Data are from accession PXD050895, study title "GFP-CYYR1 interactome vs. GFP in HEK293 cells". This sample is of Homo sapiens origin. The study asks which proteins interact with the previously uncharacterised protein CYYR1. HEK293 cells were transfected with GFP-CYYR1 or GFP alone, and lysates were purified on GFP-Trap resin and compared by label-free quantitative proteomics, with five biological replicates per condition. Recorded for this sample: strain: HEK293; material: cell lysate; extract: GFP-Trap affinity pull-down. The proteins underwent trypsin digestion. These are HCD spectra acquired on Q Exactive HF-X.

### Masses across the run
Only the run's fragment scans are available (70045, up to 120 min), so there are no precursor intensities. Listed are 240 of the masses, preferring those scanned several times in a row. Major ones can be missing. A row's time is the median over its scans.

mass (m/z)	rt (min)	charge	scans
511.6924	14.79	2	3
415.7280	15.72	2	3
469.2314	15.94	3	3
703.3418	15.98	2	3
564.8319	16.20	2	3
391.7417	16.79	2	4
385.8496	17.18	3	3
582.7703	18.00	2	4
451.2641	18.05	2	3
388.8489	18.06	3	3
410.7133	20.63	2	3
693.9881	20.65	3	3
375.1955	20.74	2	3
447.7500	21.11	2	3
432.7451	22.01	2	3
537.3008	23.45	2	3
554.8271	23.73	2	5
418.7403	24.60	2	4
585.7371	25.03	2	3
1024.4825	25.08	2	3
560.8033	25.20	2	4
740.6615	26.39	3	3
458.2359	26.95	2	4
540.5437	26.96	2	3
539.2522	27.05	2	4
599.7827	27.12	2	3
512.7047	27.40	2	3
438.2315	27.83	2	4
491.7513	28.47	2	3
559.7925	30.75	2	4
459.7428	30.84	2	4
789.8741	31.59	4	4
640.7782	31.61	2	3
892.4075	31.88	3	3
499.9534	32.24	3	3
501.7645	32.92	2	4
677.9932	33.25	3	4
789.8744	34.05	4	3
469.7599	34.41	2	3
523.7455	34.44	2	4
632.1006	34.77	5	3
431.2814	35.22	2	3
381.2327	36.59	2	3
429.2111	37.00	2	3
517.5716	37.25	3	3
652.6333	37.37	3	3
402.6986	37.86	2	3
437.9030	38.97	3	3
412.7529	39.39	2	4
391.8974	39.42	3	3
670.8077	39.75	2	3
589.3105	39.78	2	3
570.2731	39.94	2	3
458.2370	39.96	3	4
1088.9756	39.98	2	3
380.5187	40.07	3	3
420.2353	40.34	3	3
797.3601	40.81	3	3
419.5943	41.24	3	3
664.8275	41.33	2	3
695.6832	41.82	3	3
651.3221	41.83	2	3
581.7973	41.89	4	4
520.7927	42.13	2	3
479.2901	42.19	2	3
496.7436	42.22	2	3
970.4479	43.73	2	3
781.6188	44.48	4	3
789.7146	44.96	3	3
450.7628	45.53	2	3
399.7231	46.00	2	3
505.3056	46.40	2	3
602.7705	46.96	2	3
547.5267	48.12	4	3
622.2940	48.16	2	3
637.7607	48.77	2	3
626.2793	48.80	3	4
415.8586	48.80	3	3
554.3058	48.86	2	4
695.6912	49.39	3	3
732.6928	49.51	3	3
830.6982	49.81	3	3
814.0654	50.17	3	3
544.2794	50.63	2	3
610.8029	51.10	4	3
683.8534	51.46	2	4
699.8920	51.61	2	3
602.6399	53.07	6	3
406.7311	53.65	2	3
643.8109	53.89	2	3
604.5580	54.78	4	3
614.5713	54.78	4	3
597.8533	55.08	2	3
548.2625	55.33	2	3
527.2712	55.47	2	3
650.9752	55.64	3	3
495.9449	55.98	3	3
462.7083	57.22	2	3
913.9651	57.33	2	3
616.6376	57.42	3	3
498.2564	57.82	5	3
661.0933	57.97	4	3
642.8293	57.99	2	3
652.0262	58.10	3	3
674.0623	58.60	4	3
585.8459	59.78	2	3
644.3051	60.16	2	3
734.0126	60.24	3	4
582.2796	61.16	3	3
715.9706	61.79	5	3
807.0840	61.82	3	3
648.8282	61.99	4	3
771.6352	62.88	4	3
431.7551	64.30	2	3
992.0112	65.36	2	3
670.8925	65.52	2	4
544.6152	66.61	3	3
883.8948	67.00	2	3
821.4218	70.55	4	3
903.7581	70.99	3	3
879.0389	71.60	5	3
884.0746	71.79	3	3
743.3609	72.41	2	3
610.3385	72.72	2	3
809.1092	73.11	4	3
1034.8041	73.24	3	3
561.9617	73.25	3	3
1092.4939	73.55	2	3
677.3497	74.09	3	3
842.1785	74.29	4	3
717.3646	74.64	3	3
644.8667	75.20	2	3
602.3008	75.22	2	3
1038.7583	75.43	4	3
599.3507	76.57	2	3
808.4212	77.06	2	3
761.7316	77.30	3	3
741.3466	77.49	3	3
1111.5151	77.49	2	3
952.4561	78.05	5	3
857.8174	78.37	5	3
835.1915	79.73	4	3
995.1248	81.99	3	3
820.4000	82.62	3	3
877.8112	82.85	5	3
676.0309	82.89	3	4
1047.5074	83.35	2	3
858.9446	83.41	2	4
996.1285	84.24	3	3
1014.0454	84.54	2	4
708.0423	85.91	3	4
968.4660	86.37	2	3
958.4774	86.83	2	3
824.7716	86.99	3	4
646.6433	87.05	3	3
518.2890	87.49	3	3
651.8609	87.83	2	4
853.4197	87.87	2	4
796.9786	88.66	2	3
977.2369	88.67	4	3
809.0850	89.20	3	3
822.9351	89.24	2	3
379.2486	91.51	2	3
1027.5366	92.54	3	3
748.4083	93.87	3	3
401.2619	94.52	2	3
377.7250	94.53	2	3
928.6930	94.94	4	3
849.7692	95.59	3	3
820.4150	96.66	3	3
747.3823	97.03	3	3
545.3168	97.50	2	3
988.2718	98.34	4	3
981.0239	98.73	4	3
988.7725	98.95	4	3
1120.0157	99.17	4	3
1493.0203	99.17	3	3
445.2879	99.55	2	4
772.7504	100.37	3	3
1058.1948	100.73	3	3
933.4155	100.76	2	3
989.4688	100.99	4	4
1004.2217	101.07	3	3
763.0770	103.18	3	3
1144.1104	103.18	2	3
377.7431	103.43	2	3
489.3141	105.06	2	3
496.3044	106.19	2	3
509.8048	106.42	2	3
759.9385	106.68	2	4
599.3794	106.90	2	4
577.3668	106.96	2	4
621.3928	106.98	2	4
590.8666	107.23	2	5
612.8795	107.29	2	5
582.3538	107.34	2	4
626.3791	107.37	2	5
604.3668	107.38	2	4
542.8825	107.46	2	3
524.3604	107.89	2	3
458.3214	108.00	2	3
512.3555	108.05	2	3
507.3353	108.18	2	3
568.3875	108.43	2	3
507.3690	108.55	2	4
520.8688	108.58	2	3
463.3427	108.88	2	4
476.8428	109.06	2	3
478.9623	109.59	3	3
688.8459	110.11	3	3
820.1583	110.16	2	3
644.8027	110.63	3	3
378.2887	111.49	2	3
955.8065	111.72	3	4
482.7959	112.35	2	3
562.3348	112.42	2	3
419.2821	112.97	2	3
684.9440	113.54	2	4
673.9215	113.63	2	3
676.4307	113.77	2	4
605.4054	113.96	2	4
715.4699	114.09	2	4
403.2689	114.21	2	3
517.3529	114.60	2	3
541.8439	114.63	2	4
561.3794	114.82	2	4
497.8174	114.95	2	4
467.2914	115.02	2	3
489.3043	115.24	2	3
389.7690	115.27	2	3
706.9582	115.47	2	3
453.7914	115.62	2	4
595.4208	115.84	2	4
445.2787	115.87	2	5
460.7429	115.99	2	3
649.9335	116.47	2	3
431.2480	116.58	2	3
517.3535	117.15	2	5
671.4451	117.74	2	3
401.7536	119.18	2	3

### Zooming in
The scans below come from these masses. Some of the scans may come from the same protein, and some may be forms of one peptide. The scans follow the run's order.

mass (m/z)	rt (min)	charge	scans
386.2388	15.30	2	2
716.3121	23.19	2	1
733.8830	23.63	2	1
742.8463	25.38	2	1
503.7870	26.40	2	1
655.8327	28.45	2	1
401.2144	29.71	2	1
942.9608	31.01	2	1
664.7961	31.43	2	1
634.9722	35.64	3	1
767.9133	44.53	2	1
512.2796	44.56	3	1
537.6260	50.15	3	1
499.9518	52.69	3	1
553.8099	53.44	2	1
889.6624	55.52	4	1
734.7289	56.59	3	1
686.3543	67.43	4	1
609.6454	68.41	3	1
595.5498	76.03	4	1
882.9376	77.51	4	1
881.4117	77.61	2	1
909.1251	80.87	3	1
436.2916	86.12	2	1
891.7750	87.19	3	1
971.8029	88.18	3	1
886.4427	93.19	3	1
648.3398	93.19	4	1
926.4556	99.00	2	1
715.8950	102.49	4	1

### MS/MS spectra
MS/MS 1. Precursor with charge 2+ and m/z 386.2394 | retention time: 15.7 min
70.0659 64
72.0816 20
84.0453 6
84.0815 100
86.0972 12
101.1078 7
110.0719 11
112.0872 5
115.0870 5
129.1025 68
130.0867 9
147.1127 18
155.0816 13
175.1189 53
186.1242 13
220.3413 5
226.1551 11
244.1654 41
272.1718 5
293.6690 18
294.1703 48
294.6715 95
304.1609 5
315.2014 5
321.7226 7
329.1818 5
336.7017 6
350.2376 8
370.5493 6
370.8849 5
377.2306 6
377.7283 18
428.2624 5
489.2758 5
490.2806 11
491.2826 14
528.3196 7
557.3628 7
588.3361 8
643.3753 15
Ranking:
* KTNLAPK (fairly confident)
Source protein: Replication termination factor 2 (RTF2, Q9BY42)
Annotation:
- y1, 147.1127
- y2, 244.1654
- y3, 315.2014
- y6, 643.3753
- b5, 528.3196
- y1-H2O, 129.1025
- y1-NH3, 130.0867
- y2-H2O, 226.1551
- a1, 101.1078
- precursor-H2O++, 377.2306
- precursor-NH3++, 377.7283
- TNL internal, 329.1818
- imm. P, 70.0659
- imm. K-NH3, 84.0815
- imm. L/I, 86.0972

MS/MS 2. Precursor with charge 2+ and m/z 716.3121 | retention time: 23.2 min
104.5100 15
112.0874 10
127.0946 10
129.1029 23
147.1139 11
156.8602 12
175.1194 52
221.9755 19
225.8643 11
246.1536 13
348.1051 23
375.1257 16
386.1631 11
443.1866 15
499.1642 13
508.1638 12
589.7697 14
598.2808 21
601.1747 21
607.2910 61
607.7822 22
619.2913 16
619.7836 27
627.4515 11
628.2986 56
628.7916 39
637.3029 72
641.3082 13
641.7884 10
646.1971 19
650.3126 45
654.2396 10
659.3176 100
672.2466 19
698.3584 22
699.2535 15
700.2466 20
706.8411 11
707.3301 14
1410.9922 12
Ranking: not identified

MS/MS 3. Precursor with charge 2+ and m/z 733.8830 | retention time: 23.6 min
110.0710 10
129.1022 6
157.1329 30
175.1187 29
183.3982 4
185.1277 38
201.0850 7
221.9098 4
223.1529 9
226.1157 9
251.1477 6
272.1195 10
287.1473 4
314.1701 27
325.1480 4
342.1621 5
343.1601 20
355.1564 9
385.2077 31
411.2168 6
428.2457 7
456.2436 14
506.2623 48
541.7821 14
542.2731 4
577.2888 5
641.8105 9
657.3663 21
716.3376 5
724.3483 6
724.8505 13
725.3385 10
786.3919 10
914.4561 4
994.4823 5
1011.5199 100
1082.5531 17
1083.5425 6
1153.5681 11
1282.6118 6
Ranking:
* AIEAAPQEPEQKR (confident)
Source protein: FLYWCH family member 2 (FLYWCH2, Q96CP2)
Annotation:
- y1, 175.1187
- y5, 657.3663
- y7, 914.4561
- y8, 1011.5199
- y8++, 506.2623
- y9, 1082.5531
- y9++, 541.7821
- b2, 185.1277
- b3, 314.1701
- b4, 385.2077
- b5, 456.2436
- y8-NH3, 994.4823
- a2, 157.1329
- a5, 428.2457
- EA internal, 201.0850
- PQ internal, 226.1157

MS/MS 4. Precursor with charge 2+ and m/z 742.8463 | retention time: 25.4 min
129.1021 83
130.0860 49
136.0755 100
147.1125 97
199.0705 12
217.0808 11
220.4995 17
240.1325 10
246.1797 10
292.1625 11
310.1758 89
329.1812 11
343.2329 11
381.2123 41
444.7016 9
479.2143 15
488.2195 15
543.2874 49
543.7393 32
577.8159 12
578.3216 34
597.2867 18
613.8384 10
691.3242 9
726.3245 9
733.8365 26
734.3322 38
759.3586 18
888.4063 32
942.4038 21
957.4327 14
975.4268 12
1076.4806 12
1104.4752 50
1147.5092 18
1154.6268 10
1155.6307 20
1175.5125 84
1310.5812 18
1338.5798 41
Ranking:
* RSIADSEESEAYK (confident)
Source protein: Replication termination factor 2 (RTF2, Q9BY42)
Annotation:
- y1, 147.1125
- y2, 310.1758
- y3, 381.2123
- y5, 597.2867
- y6, 726.3245
- y8, 942.4038
- b5, 543.2874
- b7, 759.3586
- b8, 888.4063
- b8++, 444.7016
- b9, 975.4268
- b9++, 488.2195
- b10, 1104.4752
- b11, 1175.5125
- b12, 1338.5798
- y1-H2O, 129.1021
- y1-NH3, 130.0860
- y2-H2O, 292.1625
- y12-H2O, 1310.5812
- b9-H2O, 957.4327
- b9-H2O++, 479.2143
- b10-H2O++, 543.7393
- a10, 1076.4806
- precursor-H2O++, 733.8365
- precursor-NH3++, 734.3322
- SE-H2O internal, 199.0705
- SE internal, 217.0808
- imm. Y, 136.0755

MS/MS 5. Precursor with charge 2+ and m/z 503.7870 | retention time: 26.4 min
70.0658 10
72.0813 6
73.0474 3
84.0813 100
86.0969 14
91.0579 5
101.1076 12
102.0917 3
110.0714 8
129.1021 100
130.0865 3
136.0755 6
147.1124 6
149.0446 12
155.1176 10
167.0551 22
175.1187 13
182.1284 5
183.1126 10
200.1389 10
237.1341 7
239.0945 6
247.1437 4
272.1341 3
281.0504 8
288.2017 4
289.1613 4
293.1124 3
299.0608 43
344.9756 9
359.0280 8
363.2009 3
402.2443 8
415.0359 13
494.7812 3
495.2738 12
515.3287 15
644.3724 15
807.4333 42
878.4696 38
Ranking:
* KAYIEINR (confident)
Source protein: Zinc finger protein 638 (ZNF638, Q14966)
Annotation:
- y1, 175.1187
- y2, 289.1613
- y3, 402.2443
- y5, 644.3724
- y6, 807.4333
- y7, 878.4696
- b2, 200.1389
- b3, 363.2009
- y2-NH3, 272.1341
- b2-H2O, 182.1284
- b2-NH3, 183.1126
- a1, 101.1076
- precursor-H2O++, 494.7812
- precursor-NH3++, 495.2738
- imm. K-NH3, 84.0813
- imm. L/I, 86.0969
- imm. Y, 136.0755

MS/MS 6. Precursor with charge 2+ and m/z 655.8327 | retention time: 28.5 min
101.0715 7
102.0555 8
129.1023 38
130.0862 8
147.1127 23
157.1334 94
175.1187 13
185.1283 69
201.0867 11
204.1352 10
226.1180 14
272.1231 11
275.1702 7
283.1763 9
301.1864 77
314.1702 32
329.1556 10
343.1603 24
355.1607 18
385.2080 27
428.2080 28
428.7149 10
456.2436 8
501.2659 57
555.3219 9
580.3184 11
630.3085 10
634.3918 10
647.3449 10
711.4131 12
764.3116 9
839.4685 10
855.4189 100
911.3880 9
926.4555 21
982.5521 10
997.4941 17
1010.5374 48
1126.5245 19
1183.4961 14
Relative to scan 3, the neutral mass is about 156.10 Da lighter. The peaks in common include that scan's b2, b3, b4 and b5. Moved by the same mass: scan 3's y5 to 501.2659 (y4 here), y8 to 855.4189 (y7 here), y9 to 926.4555 (y8 here).
Ranking:
* AIEAAPQEPEQK (confident)
Source protein: FLYWCH family member 2 (FLYWCH2, Q96CP2)
Annotation:
- y1, 147.1127
- y2, 275.1702
- y4, 501.2659
- y5, 630.3085
- y7, 855.4189
- y8, 926.4555
- y9, 997.4941
- b2, 185.1283
- b3, 314.1702
- b4, 385.2080
- b5, 456.2436
- y1-H2O, 129.1023
- y1-NH3, 130.0862
- a2, 157.1334
- EA internal, 201.0867
- PQ internal, 226.1180
- EAA internal, 272.1231
- PQE internal, 355.1607
- imm. Q, 101.0715
- imm. E, 102.0555
Likely also present: RGDIIGVQGNPGK (2+), giving y2 204.1352, y3 301.1864, b3 329.1556, b5 555.3219, b7 711.4131, b8 839.4685, b10 1010.5374

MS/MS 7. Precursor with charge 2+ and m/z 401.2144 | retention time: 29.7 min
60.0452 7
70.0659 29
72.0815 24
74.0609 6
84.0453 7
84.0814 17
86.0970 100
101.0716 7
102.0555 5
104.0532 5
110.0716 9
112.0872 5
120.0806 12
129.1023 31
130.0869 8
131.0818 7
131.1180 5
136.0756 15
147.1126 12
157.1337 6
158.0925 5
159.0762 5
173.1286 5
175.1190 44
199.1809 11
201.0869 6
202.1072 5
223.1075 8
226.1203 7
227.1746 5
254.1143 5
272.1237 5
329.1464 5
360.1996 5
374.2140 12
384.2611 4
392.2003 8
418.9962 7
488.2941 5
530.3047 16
Ranking:
* (+42.01)-ASAGVAAGR (confident)
Source protein: Mediator of RNA polymerase II transcription subunit 9 (MED9, Q9NWA0)
Annotation:
- y1, 175.1190
- y4, 374.2140
- y6, 530.3047
- b2, 201.0869
- b3, 272.1237
- b4, 329.1464
- y1-NH3, 158.0925
- b3-H2O, 254.1143
- imm. S, 60.0452
- imm. V, 72.0815
- imm. R-NH3, 112.0872

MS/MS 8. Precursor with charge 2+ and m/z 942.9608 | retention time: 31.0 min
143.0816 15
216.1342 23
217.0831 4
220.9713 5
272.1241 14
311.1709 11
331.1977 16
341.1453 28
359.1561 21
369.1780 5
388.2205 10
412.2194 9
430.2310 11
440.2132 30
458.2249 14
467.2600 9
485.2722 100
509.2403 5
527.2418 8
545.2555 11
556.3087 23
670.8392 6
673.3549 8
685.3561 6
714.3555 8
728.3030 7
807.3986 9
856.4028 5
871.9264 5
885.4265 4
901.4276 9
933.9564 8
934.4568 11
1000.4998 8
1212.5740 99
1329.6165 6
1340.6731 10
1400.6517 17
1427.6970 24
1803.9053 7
Ranking:
* AAESVSKPDVSEEAPGPSK (confident)
Source protein: Replication termination factor 2 (RTF2, Q9BY42)
Annotation:
- y3, 331.1977
- y4, 388.2205
- y5, 485.2722
- y6, 556.3087
- y7, 685.3561
- y9, 901.4276
- y10, 1000.4998
- y12, 1212.5740
- y13, 1340.6731
- y13++, 670.8392
- y14, 1427.6970
- y14++, 714.3555
- y16++, 807.3986
- y17++, 871.9264
- b2, 143.0816
- b3, 272.1241
- b4, 359.1561
- b5, 458.2249
- b6, 545.2555
- b7, 673.3549
- b9, 885.4265
- b13, 1329.6165
- b14, 1400.6517
- y2-H2O, 216.1342
- y5-H2O, 467.2600
- b4-H2O, 341.1453
- b5-H2O, 440.2132
- b6-H2O, 527.2418
- a5, 430.2310
- precursor-H2O++, 933.9564
- precursor-NH3++, 934.4568
- ES internal, 217.0831

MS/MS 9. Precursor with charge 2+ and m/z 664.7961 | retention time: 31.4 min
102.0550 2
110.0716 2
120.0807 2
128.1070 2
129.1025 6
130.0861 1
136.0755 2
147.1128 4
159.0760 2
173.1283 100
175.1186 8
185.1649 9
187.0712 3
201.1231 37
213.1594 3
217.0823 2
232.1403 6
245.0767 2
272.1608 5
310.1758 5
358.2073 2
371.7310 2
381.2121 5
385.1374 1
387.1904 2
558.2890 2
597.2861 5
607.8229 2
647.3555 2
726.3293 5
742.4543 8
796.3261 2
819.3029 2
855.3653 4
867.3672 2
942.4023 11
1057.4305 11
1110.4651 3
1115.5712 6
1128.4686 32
Against scan 4, the neutral mass is about 156.10 Da lighter. Shared peaks include scan 4's y1, y2, y3, y5, y6 and y8. Moved by the same mass: scan 4's b5 to 387.1904 (b4 here).
Ranking:
* SIADSEESEAYK (confident)
Source protein: Replication termination factor 2 (RTF2, Q9BY42)
Annotation:
- y1, 147.1128
- y2, 310.1758
- y3, 381.2121
- y5, 597.2861
- y6, 726.3293
- y7, 855.3653
- y8, 942.4023
- y9, 1057.4305
- y10, 1128.4686
- b2, 201.1231
- b3, 272.1608
- b4, 387.1904
- y1-H2O, 129.1025
- y1-NH3, 130.0861
- y10-H2O, 1110.4651
- a2, 173.1283
- AD-CO internal, 159.0760
- AD internal, 187.0712
- SE internal, 217.0823
- imm. E, 102.0550
- imm. Y, 136.0755

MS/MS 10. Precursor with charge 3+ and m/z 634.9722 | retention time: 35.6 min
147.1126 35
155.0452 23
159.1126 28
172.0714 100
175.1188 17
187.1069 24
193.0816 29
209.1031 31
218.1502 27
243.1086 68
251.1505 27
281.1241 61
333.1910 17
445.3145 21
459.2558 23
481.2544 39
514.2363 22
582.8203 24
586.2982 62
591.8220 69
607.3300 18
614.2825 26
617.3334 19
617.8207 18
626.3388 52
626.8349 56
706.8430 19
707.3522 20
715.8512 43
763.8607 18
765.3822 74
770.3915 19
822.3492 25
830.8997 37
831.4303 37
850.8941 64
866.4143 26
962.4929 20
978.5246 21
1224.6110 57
Ranking:
* GNAMVEEGHFAAEDVKAK (fairly confident)
Source protein: Spectrin alpha chain, non-erythrocytic 1 (SPTAN1, Q13813)
Annotation:
- y1, 147.1126
- y2, 218.1502
- y4, 445.3145
- y9, 978.5246
- y13++, 715.8512
- y14++, 765.3822
- y15++, 830.8997
- y16++, 866.4143
- b2, 172.0714
- b3, 243.1086
- y9-NH3++, 481.2544
- y13-H2O++, 706.8430
- b2-NH3, 155.0452

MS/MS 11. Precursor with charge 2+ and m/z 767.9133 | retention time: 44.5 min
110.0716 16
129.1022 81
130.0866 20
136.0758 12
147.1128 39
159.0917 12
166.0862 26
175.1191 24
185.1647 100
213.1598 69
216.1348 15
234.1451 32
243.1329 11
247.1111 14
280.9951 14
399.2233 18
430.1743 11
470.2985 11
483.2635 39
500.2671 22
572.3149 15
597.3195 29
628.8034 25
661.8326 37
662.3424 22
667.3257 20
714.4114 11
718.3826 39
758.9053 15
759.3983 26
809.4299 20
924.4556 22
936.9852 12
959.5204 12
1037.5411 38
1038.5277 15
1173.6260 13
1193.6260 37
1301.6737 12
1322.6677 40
Ranking:
* VLEGVIDRYQQSK (confident)
Source protein: E3 ubiquitin-protein ligase TRIM9 (TRIM9, Q9C026)
Annotation:
- y1, 147.1128
- y2, 234.1451
- y6, 809.4299
- y7, 924.4556
- y8, 1037.5411
- y10, 1193.6260
- y10++, 597.3195
- y11, 1322.6677
- y11++, 661.8326
- y12++, 718.3826
- b2, 213.1598
- b4, 399.2233
- b10, 1173.6260
- b11, 1301.6737
- y1-H2O, 129.1022
- y1-NH3, 130.0866
- y2-H2O, 216.1348
- a2, 185.1647
- precursor-H2O++, 758.9053
- precursor-NH3++, 759.3983
- LE internal, 243.1329
- imm. Y, 136.0758

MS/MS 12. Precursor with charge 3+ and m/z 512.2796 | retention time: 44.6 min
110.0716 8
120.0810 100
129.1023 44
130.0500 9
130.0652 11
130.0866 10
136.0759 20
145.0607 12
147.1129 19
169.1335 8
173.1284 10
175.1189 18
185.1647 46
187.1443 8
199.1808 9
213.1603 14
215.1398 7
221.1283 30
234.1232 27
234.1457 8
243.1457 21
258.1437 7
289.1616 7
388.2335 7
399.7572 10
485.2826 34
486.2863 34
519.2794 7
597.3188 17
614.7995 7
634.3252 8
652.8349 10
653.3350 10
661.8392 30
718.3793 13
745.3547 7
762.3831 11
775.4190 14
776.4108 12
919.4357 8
The same neutral mass as scan 11, at another charge and at about the same time. Shared peaks include that scan's b2, y1, y2, y10++, y11++ and y12++.
Ranking:
* VLEGVIDRYQQSK (confident)
Source protein: E3 ubiquitin-protein ligase TRIM9 (TRIM9, Q9C026)
Annotation:
- y1, 147.1129
- y2, 234.1457
- y5, 653.3350
- y8++, 519.2794
- y10++, 597.3188
- y11++, 661.8392
- y12++, 718.3793
- b2, 213.1603
- y1-H2O, 129.1023
- y1-NH3, 130.0866
- y11-H2O++, 652.8349
- a2, 185.1647
- imm. Y, 136.0759

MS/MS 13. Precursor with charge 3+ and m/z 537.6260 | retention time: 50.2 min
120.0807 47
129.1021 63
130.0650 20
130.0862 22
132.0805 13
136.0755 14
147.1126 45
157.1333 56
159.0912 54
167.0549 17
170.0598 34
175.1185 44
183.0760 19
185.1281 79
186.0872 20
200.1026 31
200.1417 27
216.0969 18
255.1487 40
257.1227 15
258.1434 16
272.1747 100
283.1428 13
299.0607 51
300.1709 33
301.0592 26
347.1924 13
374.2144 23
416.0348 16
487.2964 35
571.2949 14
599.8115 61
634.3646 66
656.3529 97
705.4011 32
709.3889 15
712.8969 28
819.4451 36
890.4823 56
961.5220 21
Ranking:
* WLIGGGREPQGLAEK (fairly confident)
Source protein: WD repeat-containing protein 41 (WDR41, Q9HAD4)
Annotation:
- y1, 147.1126
- y3, 347.1924
- y12++, 599.8115
- y13++, 656.3529
- y14++, 712.8969
- b2, 300.1709
- y1-H2O, 129.1021
- y1-NH3, 130.0862
- y2-H2O, 258.1434
- a2, 272.1747
- imm. W, 159.0912
Likely also present: LAANAFLAQR (2+), giving y1 175.1185, b2 185.1281, y3 374.2144, y4 487.2964, y5 634.3646, y6 705.4011, y7 819.4451, y8 890.4823, y9 961.5220

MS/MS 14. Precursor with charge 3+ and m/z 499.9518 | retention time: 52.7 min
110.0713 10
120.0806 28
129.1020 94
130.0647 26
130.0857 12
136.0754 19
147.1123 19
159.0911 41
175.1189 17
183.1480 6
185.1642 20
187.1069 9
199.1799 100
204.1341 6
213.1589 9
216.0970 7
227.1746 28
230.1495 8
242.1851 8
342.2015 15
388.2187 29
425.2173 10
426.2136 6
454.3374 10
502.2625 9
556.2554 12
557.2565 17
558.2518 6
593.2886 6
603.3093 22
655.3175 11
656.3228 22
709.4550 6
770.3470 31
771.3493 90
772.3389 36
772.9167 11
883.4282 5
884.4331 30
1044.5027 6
Ranking:
* VLKIPASWTNPSGK (confident)
Source protein: Tripeptidyl-peptidase 2 (TPP2, P29144)
Annotation:
- y1, 147.1123
- y2, 204.1341
- y4, 388.2187
- y5, 502.2625
- y6, 603.3093
- y10, 1044.5027
- b2, 213.1589
- b4, 454.3374
- b7, 709.4550
- y1-H2O, 129.1020
- y1-NH3, 130.0857
- y2-NH3, 187.1069
- a2, 185.1642
- imm. W, 159.0911

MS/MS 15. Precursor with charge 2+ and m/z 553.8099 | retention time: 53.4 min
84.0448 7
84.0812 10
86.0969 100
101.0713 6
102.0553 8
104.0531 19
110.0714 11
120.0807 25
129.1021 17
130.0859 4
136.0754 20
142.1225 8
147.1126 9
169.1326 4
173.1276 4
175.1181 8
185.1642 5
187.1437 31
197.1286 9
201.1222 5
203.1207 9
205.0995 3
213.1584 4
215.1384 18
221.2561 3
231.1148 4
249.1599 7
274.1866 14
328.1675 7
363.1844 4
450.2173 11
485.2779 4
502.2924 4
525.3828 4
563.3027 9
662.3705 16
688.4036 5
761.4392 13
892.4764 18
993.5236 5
Ranking:
* LTMVVLSSEK (confident)
Source protein: THO complex subunit 2 (THOC2, Q8NI27)
Annotation:
- y1, 147.1126
- y3, 363.1844
- y4, 450.2173
- y5, 563.3027
- y6, 662.3705
- y7, 761.4392
- y8, 892.4764
- y9, 993.5236
- b2, 215.1384
- y1-H2O, 129.1021
- y1-NH3, 130.0859
- b2-H2O, 197.1286
- b3-H2O, 328.1675
- a2, 187.1437
- LS-CO internal, 173.1276
- VL-CO internal, 185.1642
- LS internal, 201.1222
- MV-CO internal, 203.1207
- VL internal, 213.1584
- MV internal, 231.1148
- imm. E-H2O, 84.0448
- imm. K-NH3, 84.0812
- imm. L/I, 86.0969
- imm. E, 102.0553
- imm. M, 104.0531

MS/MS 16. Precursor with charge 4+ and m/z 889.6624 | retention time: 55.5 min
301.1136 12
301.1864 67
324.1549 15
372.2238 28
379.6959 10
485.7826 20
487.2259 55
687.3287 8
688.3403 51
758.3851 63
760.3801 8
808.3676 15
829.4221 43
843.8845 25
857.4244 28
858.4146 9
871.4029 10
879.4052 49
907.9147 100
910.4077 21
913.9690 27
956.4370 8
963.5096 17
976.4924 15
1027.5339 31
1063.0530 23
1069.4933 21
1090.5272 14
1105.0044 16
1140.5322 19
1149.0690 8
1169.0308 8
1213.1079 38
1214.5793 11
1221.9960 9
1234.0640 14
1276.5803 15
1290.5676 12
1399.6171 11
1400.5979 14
Ranking:
* SRQDPGTDRTEDSGLAAGPPEAAGENFAPCSVAPGK (fairly confident)
Source protein: FLYWCH family member 2 (FLYWCH2, Q96CP2)
Annotation:
- y3, 301.1864
- y4, 372.2238
- y8, 758.3851
- y8++, 379.6959
- y9, 829.4221
- y10, 976.4924
- y11, 1090.5272
- y13, 1276.5803
- y18++, 871.4029
- b4, 487.2259
- b15++, 808.3676
- b16++, 843.8845
- b17++, 879.4052
- b18++, 907.9147
- b19++, 956.4370
- b21++, 1069.4933
- b22++, 1105.0044
- b23++, 1140.5322
- b24++, 1169.0308
- b26++, 1290.5676
- b28++, 1399.6171
- GEN internal, 301.1136
- PPE internal, 324.1549

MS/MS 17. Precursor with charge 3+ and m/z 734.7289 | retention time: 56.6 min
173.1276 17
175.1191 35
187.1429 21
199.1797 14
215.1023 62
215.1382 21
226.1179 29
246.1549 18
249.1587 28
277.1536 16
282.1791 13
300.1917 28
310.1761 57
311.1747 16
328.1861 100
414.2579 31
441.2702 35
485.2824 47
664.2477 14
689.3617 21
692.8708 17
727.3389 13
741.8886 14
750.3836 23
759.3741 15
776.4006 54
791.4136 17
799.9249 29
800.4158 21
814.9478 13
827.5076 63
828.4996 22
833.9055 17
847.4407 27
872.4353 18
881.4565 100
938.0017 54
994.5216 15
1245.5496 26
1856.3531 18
Ranking:
* (+42.01)-ATLIYVDKENGEPGTRVVAK (fairly confident)
Source protein: Securin (PTTG1, O95997)
Annotation:
- y8, 827.5076
- y8++, 414.2579
- y15++, 799.9249
- y16++, 881.4565
- y17++, 938.0017
- b2, 215.1023
- b3, 328.1861
- b4, 441.2702
- y15-NH3++, 791.4136
- b3-H2O, 310.1761
- b7-H2O, 800.4158
- a3, 300.1917
- TL-CO internal, 187.1429
- TL internal, 215.1382
- IY-CO internal, 249.1587
- IY internal, 277.1536

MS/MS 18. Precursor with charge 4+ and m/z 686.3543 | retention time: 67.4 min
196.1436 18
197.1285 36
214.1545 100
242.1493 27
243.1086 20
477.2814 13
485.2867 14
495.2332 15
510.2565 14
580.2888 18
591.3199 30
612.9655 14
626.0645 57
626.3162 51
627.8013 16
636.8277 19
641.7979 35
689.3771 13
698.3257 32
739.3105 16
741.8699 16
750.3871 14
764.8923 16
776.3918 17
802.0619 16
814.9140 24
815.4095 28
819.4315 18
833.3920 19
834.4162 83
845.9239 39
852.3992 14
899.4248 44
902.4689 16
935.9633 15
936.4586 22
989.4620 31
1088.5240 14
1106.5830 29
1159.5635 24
Ranking:
* QIPPTVDGMLGGYGHISSIDINSSRK (fairly confident)
Source protein: N-terminal Xaa-Pro-Lys N-methyltransferase 1 (NTMT1, Q9BV86)
Annotation:
- y4, 477.2814
- y5, 591.3199
- y7, 819.4315
- y10, 1106.5830
- y16++, 845.9239
- y17++, 902.4689
- y23+++, 802.0619
- y24+++, 834.4162
- y24++++, 626.0645
- b2, 242.1493
- a2, 214.1545
- PPTVD internal, 510.2565
- y24++++ iso1, 626.3162

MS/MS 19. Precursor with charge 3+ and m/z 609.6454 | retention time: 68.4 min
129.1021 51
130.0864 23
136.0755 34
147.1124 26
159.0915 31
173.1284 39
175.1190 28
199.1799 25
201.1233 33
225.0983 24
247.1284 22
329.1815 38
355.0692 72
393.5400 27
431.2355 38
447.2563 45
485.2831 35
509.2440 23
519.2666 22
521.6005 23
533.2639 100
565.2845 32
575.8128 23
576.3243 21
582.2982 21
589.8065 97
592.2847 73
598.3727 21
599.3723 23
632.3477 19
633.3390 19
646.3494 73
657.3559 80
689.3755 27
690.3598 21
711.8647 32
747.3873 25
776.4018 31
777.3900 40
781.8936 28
Ranking:
* HGSTFRELHLLMASLD (fairly confident)
Source protein: Katanin p80 WD40 repeat-containing subunit B1 (KATNB1, Q9BVA0)
Annotation:
- y2, 247.1284
- b9++, 533.2639
- b10++, 589.8065
- b11++, 646.3494
- b12++, 711.8647
- b13++, 747.3873
- b14-H2O++, 781.8936

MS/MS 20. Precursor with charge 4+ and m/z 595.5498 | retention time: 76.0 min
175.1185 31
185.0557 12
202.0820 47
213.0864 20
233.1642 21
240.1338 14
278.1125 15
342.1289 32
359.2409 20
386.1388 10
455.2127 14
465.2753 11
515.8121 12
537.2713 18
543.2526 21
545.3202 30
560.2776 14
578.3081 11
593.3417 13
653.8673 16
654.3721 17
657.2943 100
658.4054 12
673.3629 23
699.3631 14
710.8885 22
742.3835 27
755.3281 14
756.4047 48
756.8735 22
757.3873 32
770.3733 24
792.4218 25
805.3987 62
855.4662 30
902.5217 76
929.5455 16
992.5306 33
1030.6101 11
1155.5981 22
Ranking:
* ERQENLPDEIYHVYSFALR (confident)
Source protein: N-terminal Xaa-Pro-Lys N-methyltransferase 1 (NTMT1, Q9BV86)
Annotation:
- y1, 175.1185
- y3, 359.2409
- y5, 593.3417
- y6, 756.4047
- y7, 855.4662
- y8, 992.5306
- y9, 1155.5981
- y9++, 578.3081
- y11++, 699.3631
- y12++, 756.8735
- y13++, 805.3987
- y13+++, 537.2713
- b4, 543.2526
- b5, 657.2943
- b6, 770.3733
- a6, 742.3835
- PD internal, 213.0864
- PDE internal, 342.1289
- LPDE internal, 455.2127

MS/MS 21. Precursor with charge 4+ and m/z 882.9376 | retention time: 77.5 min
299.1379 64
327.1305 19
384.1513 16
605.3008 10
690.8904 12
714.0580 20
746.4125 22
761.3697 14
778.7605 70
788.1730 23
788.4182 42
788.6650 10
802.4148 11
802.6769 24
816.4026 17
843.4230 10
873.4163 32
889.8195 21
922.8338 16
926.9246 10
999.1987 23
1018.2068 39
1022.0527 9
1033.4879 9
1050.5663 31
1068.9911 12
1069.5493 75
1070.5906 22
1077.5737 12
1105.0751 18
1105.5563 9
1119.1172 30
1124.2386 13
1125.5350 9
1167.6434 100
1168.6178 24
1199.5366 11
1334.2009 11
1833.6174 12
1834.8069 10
Ranking:
* ITHEVDELTQIIADVSQDPTLPRTEDHPCQK (tentative)
Source protein: DNA-directed RNA polymerase II subunit RPB9 (POLR2I, P36954), if the peptide is right
Annotation:
- y13++, 761.3697
- y18++, 1033.4879
- y19++, 1068.9911
- y20++, 1125.5350
- y16-NH3, 1834.8069

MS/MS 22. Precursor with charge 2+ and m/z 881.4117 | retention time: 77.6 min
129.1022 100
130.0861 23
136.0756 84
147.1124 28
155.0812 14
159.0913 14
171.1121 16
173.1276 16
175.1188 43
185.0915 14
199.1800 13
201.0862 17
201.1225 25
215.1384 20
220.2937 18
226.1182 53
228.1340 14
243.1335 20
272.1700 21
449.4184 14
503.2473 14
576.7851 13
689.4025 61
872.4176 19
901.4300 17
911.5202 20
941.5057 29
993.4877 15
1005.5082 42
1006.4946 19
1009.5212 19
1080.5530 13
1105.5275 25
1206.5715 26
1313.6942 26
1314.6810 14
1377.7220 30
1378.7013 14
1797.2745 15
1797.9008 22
Ranking:
* QSSSYEAWYFLQPR (fairly confident)
Source protein: Ras GTPase-activating protein 3 (RASA3, Q14644)
Annotation:
- y1, 175.1188
- y2, 272.1700
- y7, 1009.5212
- y8, 1080.5530
- precursor-H2O++, 872.4176
- imm. Y, 136.0756
- imm. W, 159.0913

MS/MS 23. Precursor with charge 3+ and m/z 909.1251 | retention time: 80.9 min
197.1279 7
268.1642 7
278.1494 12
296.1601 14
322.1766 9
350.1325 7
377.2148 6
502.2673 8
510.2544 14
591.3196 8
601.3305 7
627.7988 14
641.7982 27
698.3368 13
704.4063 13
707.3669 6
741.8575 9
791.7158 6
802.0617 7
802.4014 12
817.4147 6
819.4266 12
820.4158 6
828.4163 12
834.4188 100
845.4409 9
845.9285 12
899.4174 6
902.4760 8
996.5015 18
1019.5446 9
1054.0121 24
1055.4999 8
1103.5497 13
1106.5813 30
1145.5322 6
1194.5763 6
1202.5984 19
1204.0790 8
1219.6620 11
Compared with scan 18, this peptide measures about 17.03 Da lighter. The peaks in common include scan 18's y5, y7, y10, y16++, y17++ and y24+++.
Ranking:
* (-17.03)-QIPPTVDGMLGGYGHISSIDINSSRK (confident)
Source protein: N-terminal Xaa-Pro-Lys N-methyltransferase 1 (NTMT1, Q9BV86)
Annotation:
- y5, 591.3196
- y5++, 296.1601
- y6, 704.4063
- y7, 819.4266
- y9, 1019.5446
- y10, 1106.5813
- y11, 1219.6620
- y13++, 707.3669
- y15++, 817.4147
- y16++, 845.9285
- y17++, 902.4760
- y19++, 996.5015
- y20++, 1054.0121
- y21++, 1103.5497
- y23++, 1202.5984
- y24+++, 834.4188
- b3, 322.1766
- y7-NH3, 802.4014
- b5-H2O, 502.2673
- b6-H2O, 601.3305
- a2, 197.1279
- PPTVD internal, 510.2544

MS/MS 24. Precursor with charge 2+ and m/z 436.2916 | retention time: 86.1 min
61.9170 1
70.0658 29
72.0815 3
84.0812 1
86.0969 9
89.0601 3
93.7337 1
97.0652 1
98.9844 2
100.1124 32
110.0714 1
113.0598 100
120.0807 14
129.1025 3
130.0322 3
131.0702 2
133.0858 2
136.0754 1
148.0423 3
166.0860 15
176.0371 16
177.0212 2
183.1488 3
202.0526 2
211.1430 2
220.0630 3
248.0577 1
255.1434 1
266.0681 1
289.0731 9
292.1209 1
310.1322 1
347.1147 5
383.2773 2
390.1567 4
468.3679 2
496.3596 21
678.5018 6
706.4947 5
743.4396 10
Ranking:
* RLLLPLF (leaning)
Source protein: N-terminal Xaa-Pro-Lys N-methyltransferase 1 (NTMT1, Q9BV86), if the peptide is right
Annotation:
- y1, 166.0860
- b3, 383.2773
- b4, 496.3596
- b6, 706.4947
- a4, 468.3679
- a6, 678.5018
- imm. P, 70.0658
- imm. L/I, 86.0969
- imm. F, 120.0807

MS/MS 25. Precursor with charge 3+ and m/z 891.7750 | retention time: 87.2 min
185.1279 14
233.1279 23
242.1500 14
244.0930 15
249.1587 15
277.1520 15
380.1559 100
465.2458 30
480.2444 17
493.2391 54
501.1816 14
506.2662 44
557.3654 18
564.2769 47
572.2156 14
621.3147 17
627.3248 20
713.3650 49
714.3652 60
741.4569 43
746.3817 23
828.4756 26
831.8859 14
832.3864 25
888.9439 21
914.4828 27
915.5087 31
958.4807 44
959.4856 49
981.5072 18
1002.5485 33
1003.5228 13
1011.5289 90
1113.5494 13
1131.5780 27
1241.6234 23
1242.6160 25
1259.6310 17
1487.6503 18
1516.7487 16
Ranking:
* KLGIDDLVHFDFM(+15.99)DPPAPETLMR (tentative)
Source protein: ATP-dependent RNA helicase DHX15 (DHX15, O43143), if the peptide is right
Annotation:
- y6, 746.3817
- y8, 914.4828
- y9, 1011.5289
- y9++, 506.2662
- b11++, 627.3248
- b14++, 831.8859
- b14++ iso1, 832.3864

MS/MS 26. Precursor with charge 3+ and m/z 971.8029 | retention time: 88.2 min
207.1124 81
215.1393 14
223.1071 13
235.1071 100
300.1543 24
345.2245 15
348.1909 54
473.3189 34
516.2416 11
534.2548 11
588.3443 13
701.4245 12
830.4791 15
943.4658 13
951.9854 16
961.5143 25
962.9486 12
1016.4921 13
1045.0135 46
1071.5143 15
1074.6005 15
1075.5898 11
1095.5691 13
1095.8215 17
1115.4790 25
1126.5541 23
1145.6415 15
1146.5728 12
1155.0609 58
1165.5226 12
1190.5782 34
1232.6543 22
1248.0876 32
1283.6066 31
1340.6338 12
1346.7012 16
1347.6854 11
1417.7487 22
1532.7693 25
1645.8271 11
Ranking:
* SFLADAGYGEQELDANSALMELDKGLR (confident)
Source protein: Integrator complex subunit 7 (INTS7, Q9NVH2)
Annotation:
- y3, 345.2245
- y4, 473.3189
- y5, 588.3443
- y6, 701.4245
- y7, 830.4791
- y8, 961.5143
- y9, 1074.6005
- y10, 1145.6415
- y11, 1232.6543
- y12, 1346.7012
- y13, 1417.7487
- y14, 1532.7693
- y15, 1645.8271
- y17++, 951.9854
- y18++, 1016.4921
- y19++, 1045.0135
- y20++, 1126.5541
- y21++, 1155.0609
- y22++, 1190.5782
- y23++, 1248.0876
- y24++, 1283.6066
- b2, 235.1071
- b3, 348.1909
- b5, 534.2548
- y17-NH3++, 943.4658
- b5-H2O, 516.2416
- a2, 207.1124
- LAD internal, 300.1543

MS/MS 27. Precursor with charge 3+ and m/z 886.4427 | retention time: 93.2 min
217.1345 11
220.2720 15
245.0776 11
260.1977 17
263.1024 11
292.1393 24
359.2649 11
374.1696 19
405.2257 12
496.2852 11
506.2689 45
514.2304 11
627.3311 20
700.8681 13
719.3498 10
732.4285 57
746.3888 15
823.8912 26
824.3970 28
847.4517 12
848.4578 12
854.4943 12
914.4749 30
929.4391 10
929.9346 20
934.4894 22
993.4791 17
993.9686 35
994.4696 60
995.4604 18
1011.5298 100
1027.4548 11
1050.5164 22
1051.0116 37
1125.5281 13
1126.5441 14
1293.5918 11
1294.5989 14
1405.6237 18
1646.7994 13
Ranking:
* KLGIDDLVHFDFMDPPAPETLMR (fairly confident)
Source protein: ATP-dependent RNA helicase DHX15 (DHX15, O43143)
Annotation:
- y6, 746.3888
- y8, 914.4749
- y9, 1011.5298
- y9++, 506.2689
- y10, 1126.5441
- b8, 854.4943
- b9++, 496.2852
- b11++, 627.3311
- b12++, 700.8681
- b14, 1646.7994
- b14++, 823.8912
- b14++ iso1, 824.3970

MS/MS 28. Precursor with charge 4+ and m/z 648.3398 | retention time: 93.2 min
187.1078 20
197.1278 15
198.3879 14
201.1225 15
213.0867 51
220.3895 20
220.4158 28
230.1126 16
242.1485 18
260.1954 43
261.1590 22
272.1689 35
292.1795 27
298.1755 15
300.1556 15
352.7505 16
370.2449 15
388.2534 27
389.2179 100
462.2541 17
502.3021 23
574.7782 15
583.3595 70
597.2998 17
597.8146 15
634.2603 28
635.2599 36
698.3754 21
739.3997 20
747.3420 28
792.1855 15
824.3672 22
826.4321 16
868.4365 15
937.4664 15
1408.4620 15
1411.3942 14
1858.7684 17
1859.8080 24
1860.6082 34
Ranking:
* ITHEVDELTQIIADVSQDPTLPR (fairly confident)
Source protein: DNA-directed RNA polymerase II subunit RPB9 (POLR2I, P36954)
Annotation:
- y2, 272.1689
- y5, 583.3595
- y5++, 292.1795
- y6, 698.3754
- y7, 826.4321
- b7, 824.3672
- b8, 937.4664
- b2-H2O, 197.1278
- b10-H2O++, 574.7782

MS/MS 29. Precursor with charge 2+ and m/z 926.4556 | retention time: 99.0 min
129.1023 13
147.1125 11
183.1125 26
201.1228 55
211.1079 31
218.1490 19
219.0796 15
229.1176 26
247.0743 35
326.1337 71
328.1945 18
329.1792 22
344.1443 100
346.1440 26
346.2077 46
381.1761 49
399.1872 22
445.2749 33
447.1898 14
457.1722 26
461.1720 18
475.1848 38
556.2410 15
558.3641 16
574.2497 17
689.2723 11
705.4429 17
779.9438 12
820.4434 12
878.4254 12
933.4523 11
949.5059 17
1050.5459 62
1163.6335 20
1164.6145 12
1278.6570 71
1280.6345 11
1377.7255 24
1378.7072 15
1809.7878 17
Ranking:
* EVDMVDITEDFLVQAK (confident)
Source protein: N-terminal Xaa-Pro-Lys N-methyltransferase 1 (NTMT1, Q9BV86)
Annotation:
- y1, 147.1125
- y2, 218.1490
- y3, 346.2077
- y4, 445.2749
- y5, 558.3641
- y8, 949.5059
- y9, 1050.5459
- y10, 1163.6335
- y11, 1278.6570
- y12, 1377.7255
- b2, 229.1176
- b3, 344.1443
- b4, 475.1848
- b5, 574.2497
- b6, 689.2723
- y1-H2O, 129.1023
- y3-H2O, 328.1945
- y3-NH3, 329.1792
- b2-H2O, 211.1079
- b3-H2O, 326.1337
- b4-H2O, 457.1722
- b5-H2O, 556.2410
- a2, 201.1228
- a4, 447.1898
- DM-CO internal, 219.0796
- DM internal, 247.0743
- VDM internal, 346.1440
- DMVD internal, 461.1720

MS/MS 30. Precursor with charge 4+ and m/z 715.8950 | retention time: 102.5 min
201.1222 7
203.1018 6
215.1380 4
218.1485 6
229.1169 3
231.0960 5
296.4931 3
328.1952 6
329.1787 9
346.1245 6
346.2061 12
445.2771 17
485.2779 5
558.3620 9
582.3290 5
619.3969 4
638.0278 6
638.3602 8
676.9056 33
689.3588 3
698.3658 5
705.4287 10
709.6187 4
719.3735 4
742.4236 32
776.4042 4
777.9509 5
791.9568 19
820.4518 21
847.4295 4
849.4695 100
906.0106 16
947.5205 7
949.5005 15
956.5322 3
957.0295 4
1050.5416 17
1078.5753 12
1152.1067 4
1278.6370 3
Compared with scan 29, the neutral mass is about 1008.65 Da heavier. Shared peaks include that scan's y2, y3, y4, y5, y8, y9 and y11.
Ranking:
* RLLLPLFREVDMVDITEDFLVQAK (confident)
Source protein: N-terminal Xaa-Pro-Lys N-methyltransferase 1 (NTMT1, Q9BV86)
Annotation:
- y2, 218.1485
- y3, 346.2061
- y4, 445.2771
- y5, 558.3620
- y6, 705.4287
- y7, 820.4518
- y8, 949.5005
- y9, 1050.5416
- y10++, 582.3290
- y11, 1278.6370
- y12++, 689.3588
- b10++, 619.3969
- b11++, 676.9056
- b12++, 742.4236
- b13++, 791.9568
- b14++, 849.4695
- b15++, 906.0106
- b16++, 956.5322
- b16+++, 638.0278
- b18++, 1078.5753
- b18+++, 719.3735
- b19++, 1152.1067
- y2-NH3, 201.1222
- y3-H2O, 328.1952
- y3-NH3, 329.1787
- b16-H2O++, 947.5205
- TE-CO internal, 203.1018
- IT internal, 215.1380
- EV internal, 229.1169
- TE internal, 231.0960
- TED internal, 346.1245
- b16+++ iso1, 638.3602
- b16++ iso1, 957.0295

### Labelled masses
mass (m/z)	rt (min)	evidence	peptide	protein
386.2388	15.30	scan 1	KTNLAPK	RTF2
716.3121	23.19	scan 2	unassigned	-
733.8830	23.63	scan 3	AIEAAPQEPEQKR	FLYWCH2
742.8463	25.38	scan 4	RSIADSEESEAYK	RTF2
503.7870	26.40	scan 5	KAYIEINR	ZNF638
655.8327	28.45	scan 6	AIEAAPQEPEQK	FLYWCH2
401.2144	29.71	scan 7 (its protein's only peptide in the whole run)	(+42.01)-ASAGVAAGR	MED9 (rests on one peptide)
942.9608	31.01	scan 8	AAESVSKPDVSEEAPGPSK	RTF2
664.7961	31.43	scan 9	SIADSEESEAYK	RTF2
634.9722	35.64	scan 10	GNAMVEEGHFAAEDVKAK	SPTAN1
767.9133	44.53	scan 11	VLEGVIDRYQQSK	TRIM9
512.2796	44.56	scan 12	VLEGVIDRYQQSK	TRIM9
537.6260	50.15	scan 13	WLIGGGREPQGLAEK	WDR41
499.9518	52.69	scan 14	VLKIPASWTNPSGK	TPP2
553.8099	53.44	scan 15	LTMVVLSSEK	THOC2
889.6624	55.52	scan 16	SRQDPGTDRTEDSGLAAGPPEAAGENFAPCSVAPGK	FLYWCH2
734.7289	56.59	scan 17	(+42.01)-ATLIYVDKENGEPGTRVVAK	PTTG1
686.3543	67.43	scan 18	QIPPTVDGMLGGYGHISSIDINSSRK	NTMT1
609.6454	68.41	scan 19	HGSTFRELHLLMASLD	KATNB1
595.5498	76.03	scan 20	ERQENLPDEIYHVYSFALR	NTMT1
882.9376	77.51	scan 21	ITHEVDELTQIIADVSQDPTLPRTEDHPCQK (uncertain)	POLR2I, if the peptide is right
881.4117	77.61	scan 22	QSSSYEAWYFLQPR	RASA3
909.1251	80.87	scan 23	(-17.03)-QIPPTVDGMLGGYGHISSIDINSSRK	NTMT1
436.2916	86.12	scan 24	RLLLPLF (uncertain)	NTMT1, if the peptide is right
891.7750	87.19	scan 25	KLGIDDLVHFDFM(+15.99)DPPAPETLMR (uncertain)	DHX15, if the peptide is right
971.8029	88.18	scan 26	SFLADAGYGEQELDANSALMELDKGLR	INTS7
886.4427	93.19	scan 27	KLGIDDLVHFDFMDPPAPETLMR	DHX15
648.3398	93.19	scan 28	ITHEVDELTQIIADVSQDPTLPR	POLR2I
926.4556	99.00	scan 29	EVDMVDITEDFLVQAK	NTMT1
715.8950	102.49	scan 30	RLLLPLFREVDMVDITEDFLVQAK	NTMT1

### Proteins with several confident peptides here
- Scans 1, 4, 8 and 9: 4 peptides of Replication termination factor 2 (RTF2, Q9BY42). These scans cover residues 204-222, 239-245 and 267-279 of its 306 residues.
- Scans 3, 6 and 16: 3 peptides of FLYWCH family member 2 (FLYWCH2, Q96CP2). These scans cover residues 90-138 of its 140 residues.
- Scans 18, 20, 23, 29 and 30: 4 peptides of N-terminal Xaa-Pro-Lys N-methyltransferase 1 (NTMT1, Q9BV86). These scans cover residues 22-47, 78-101 and 205-223 of its 223 residues. Scan 24 may belong here too.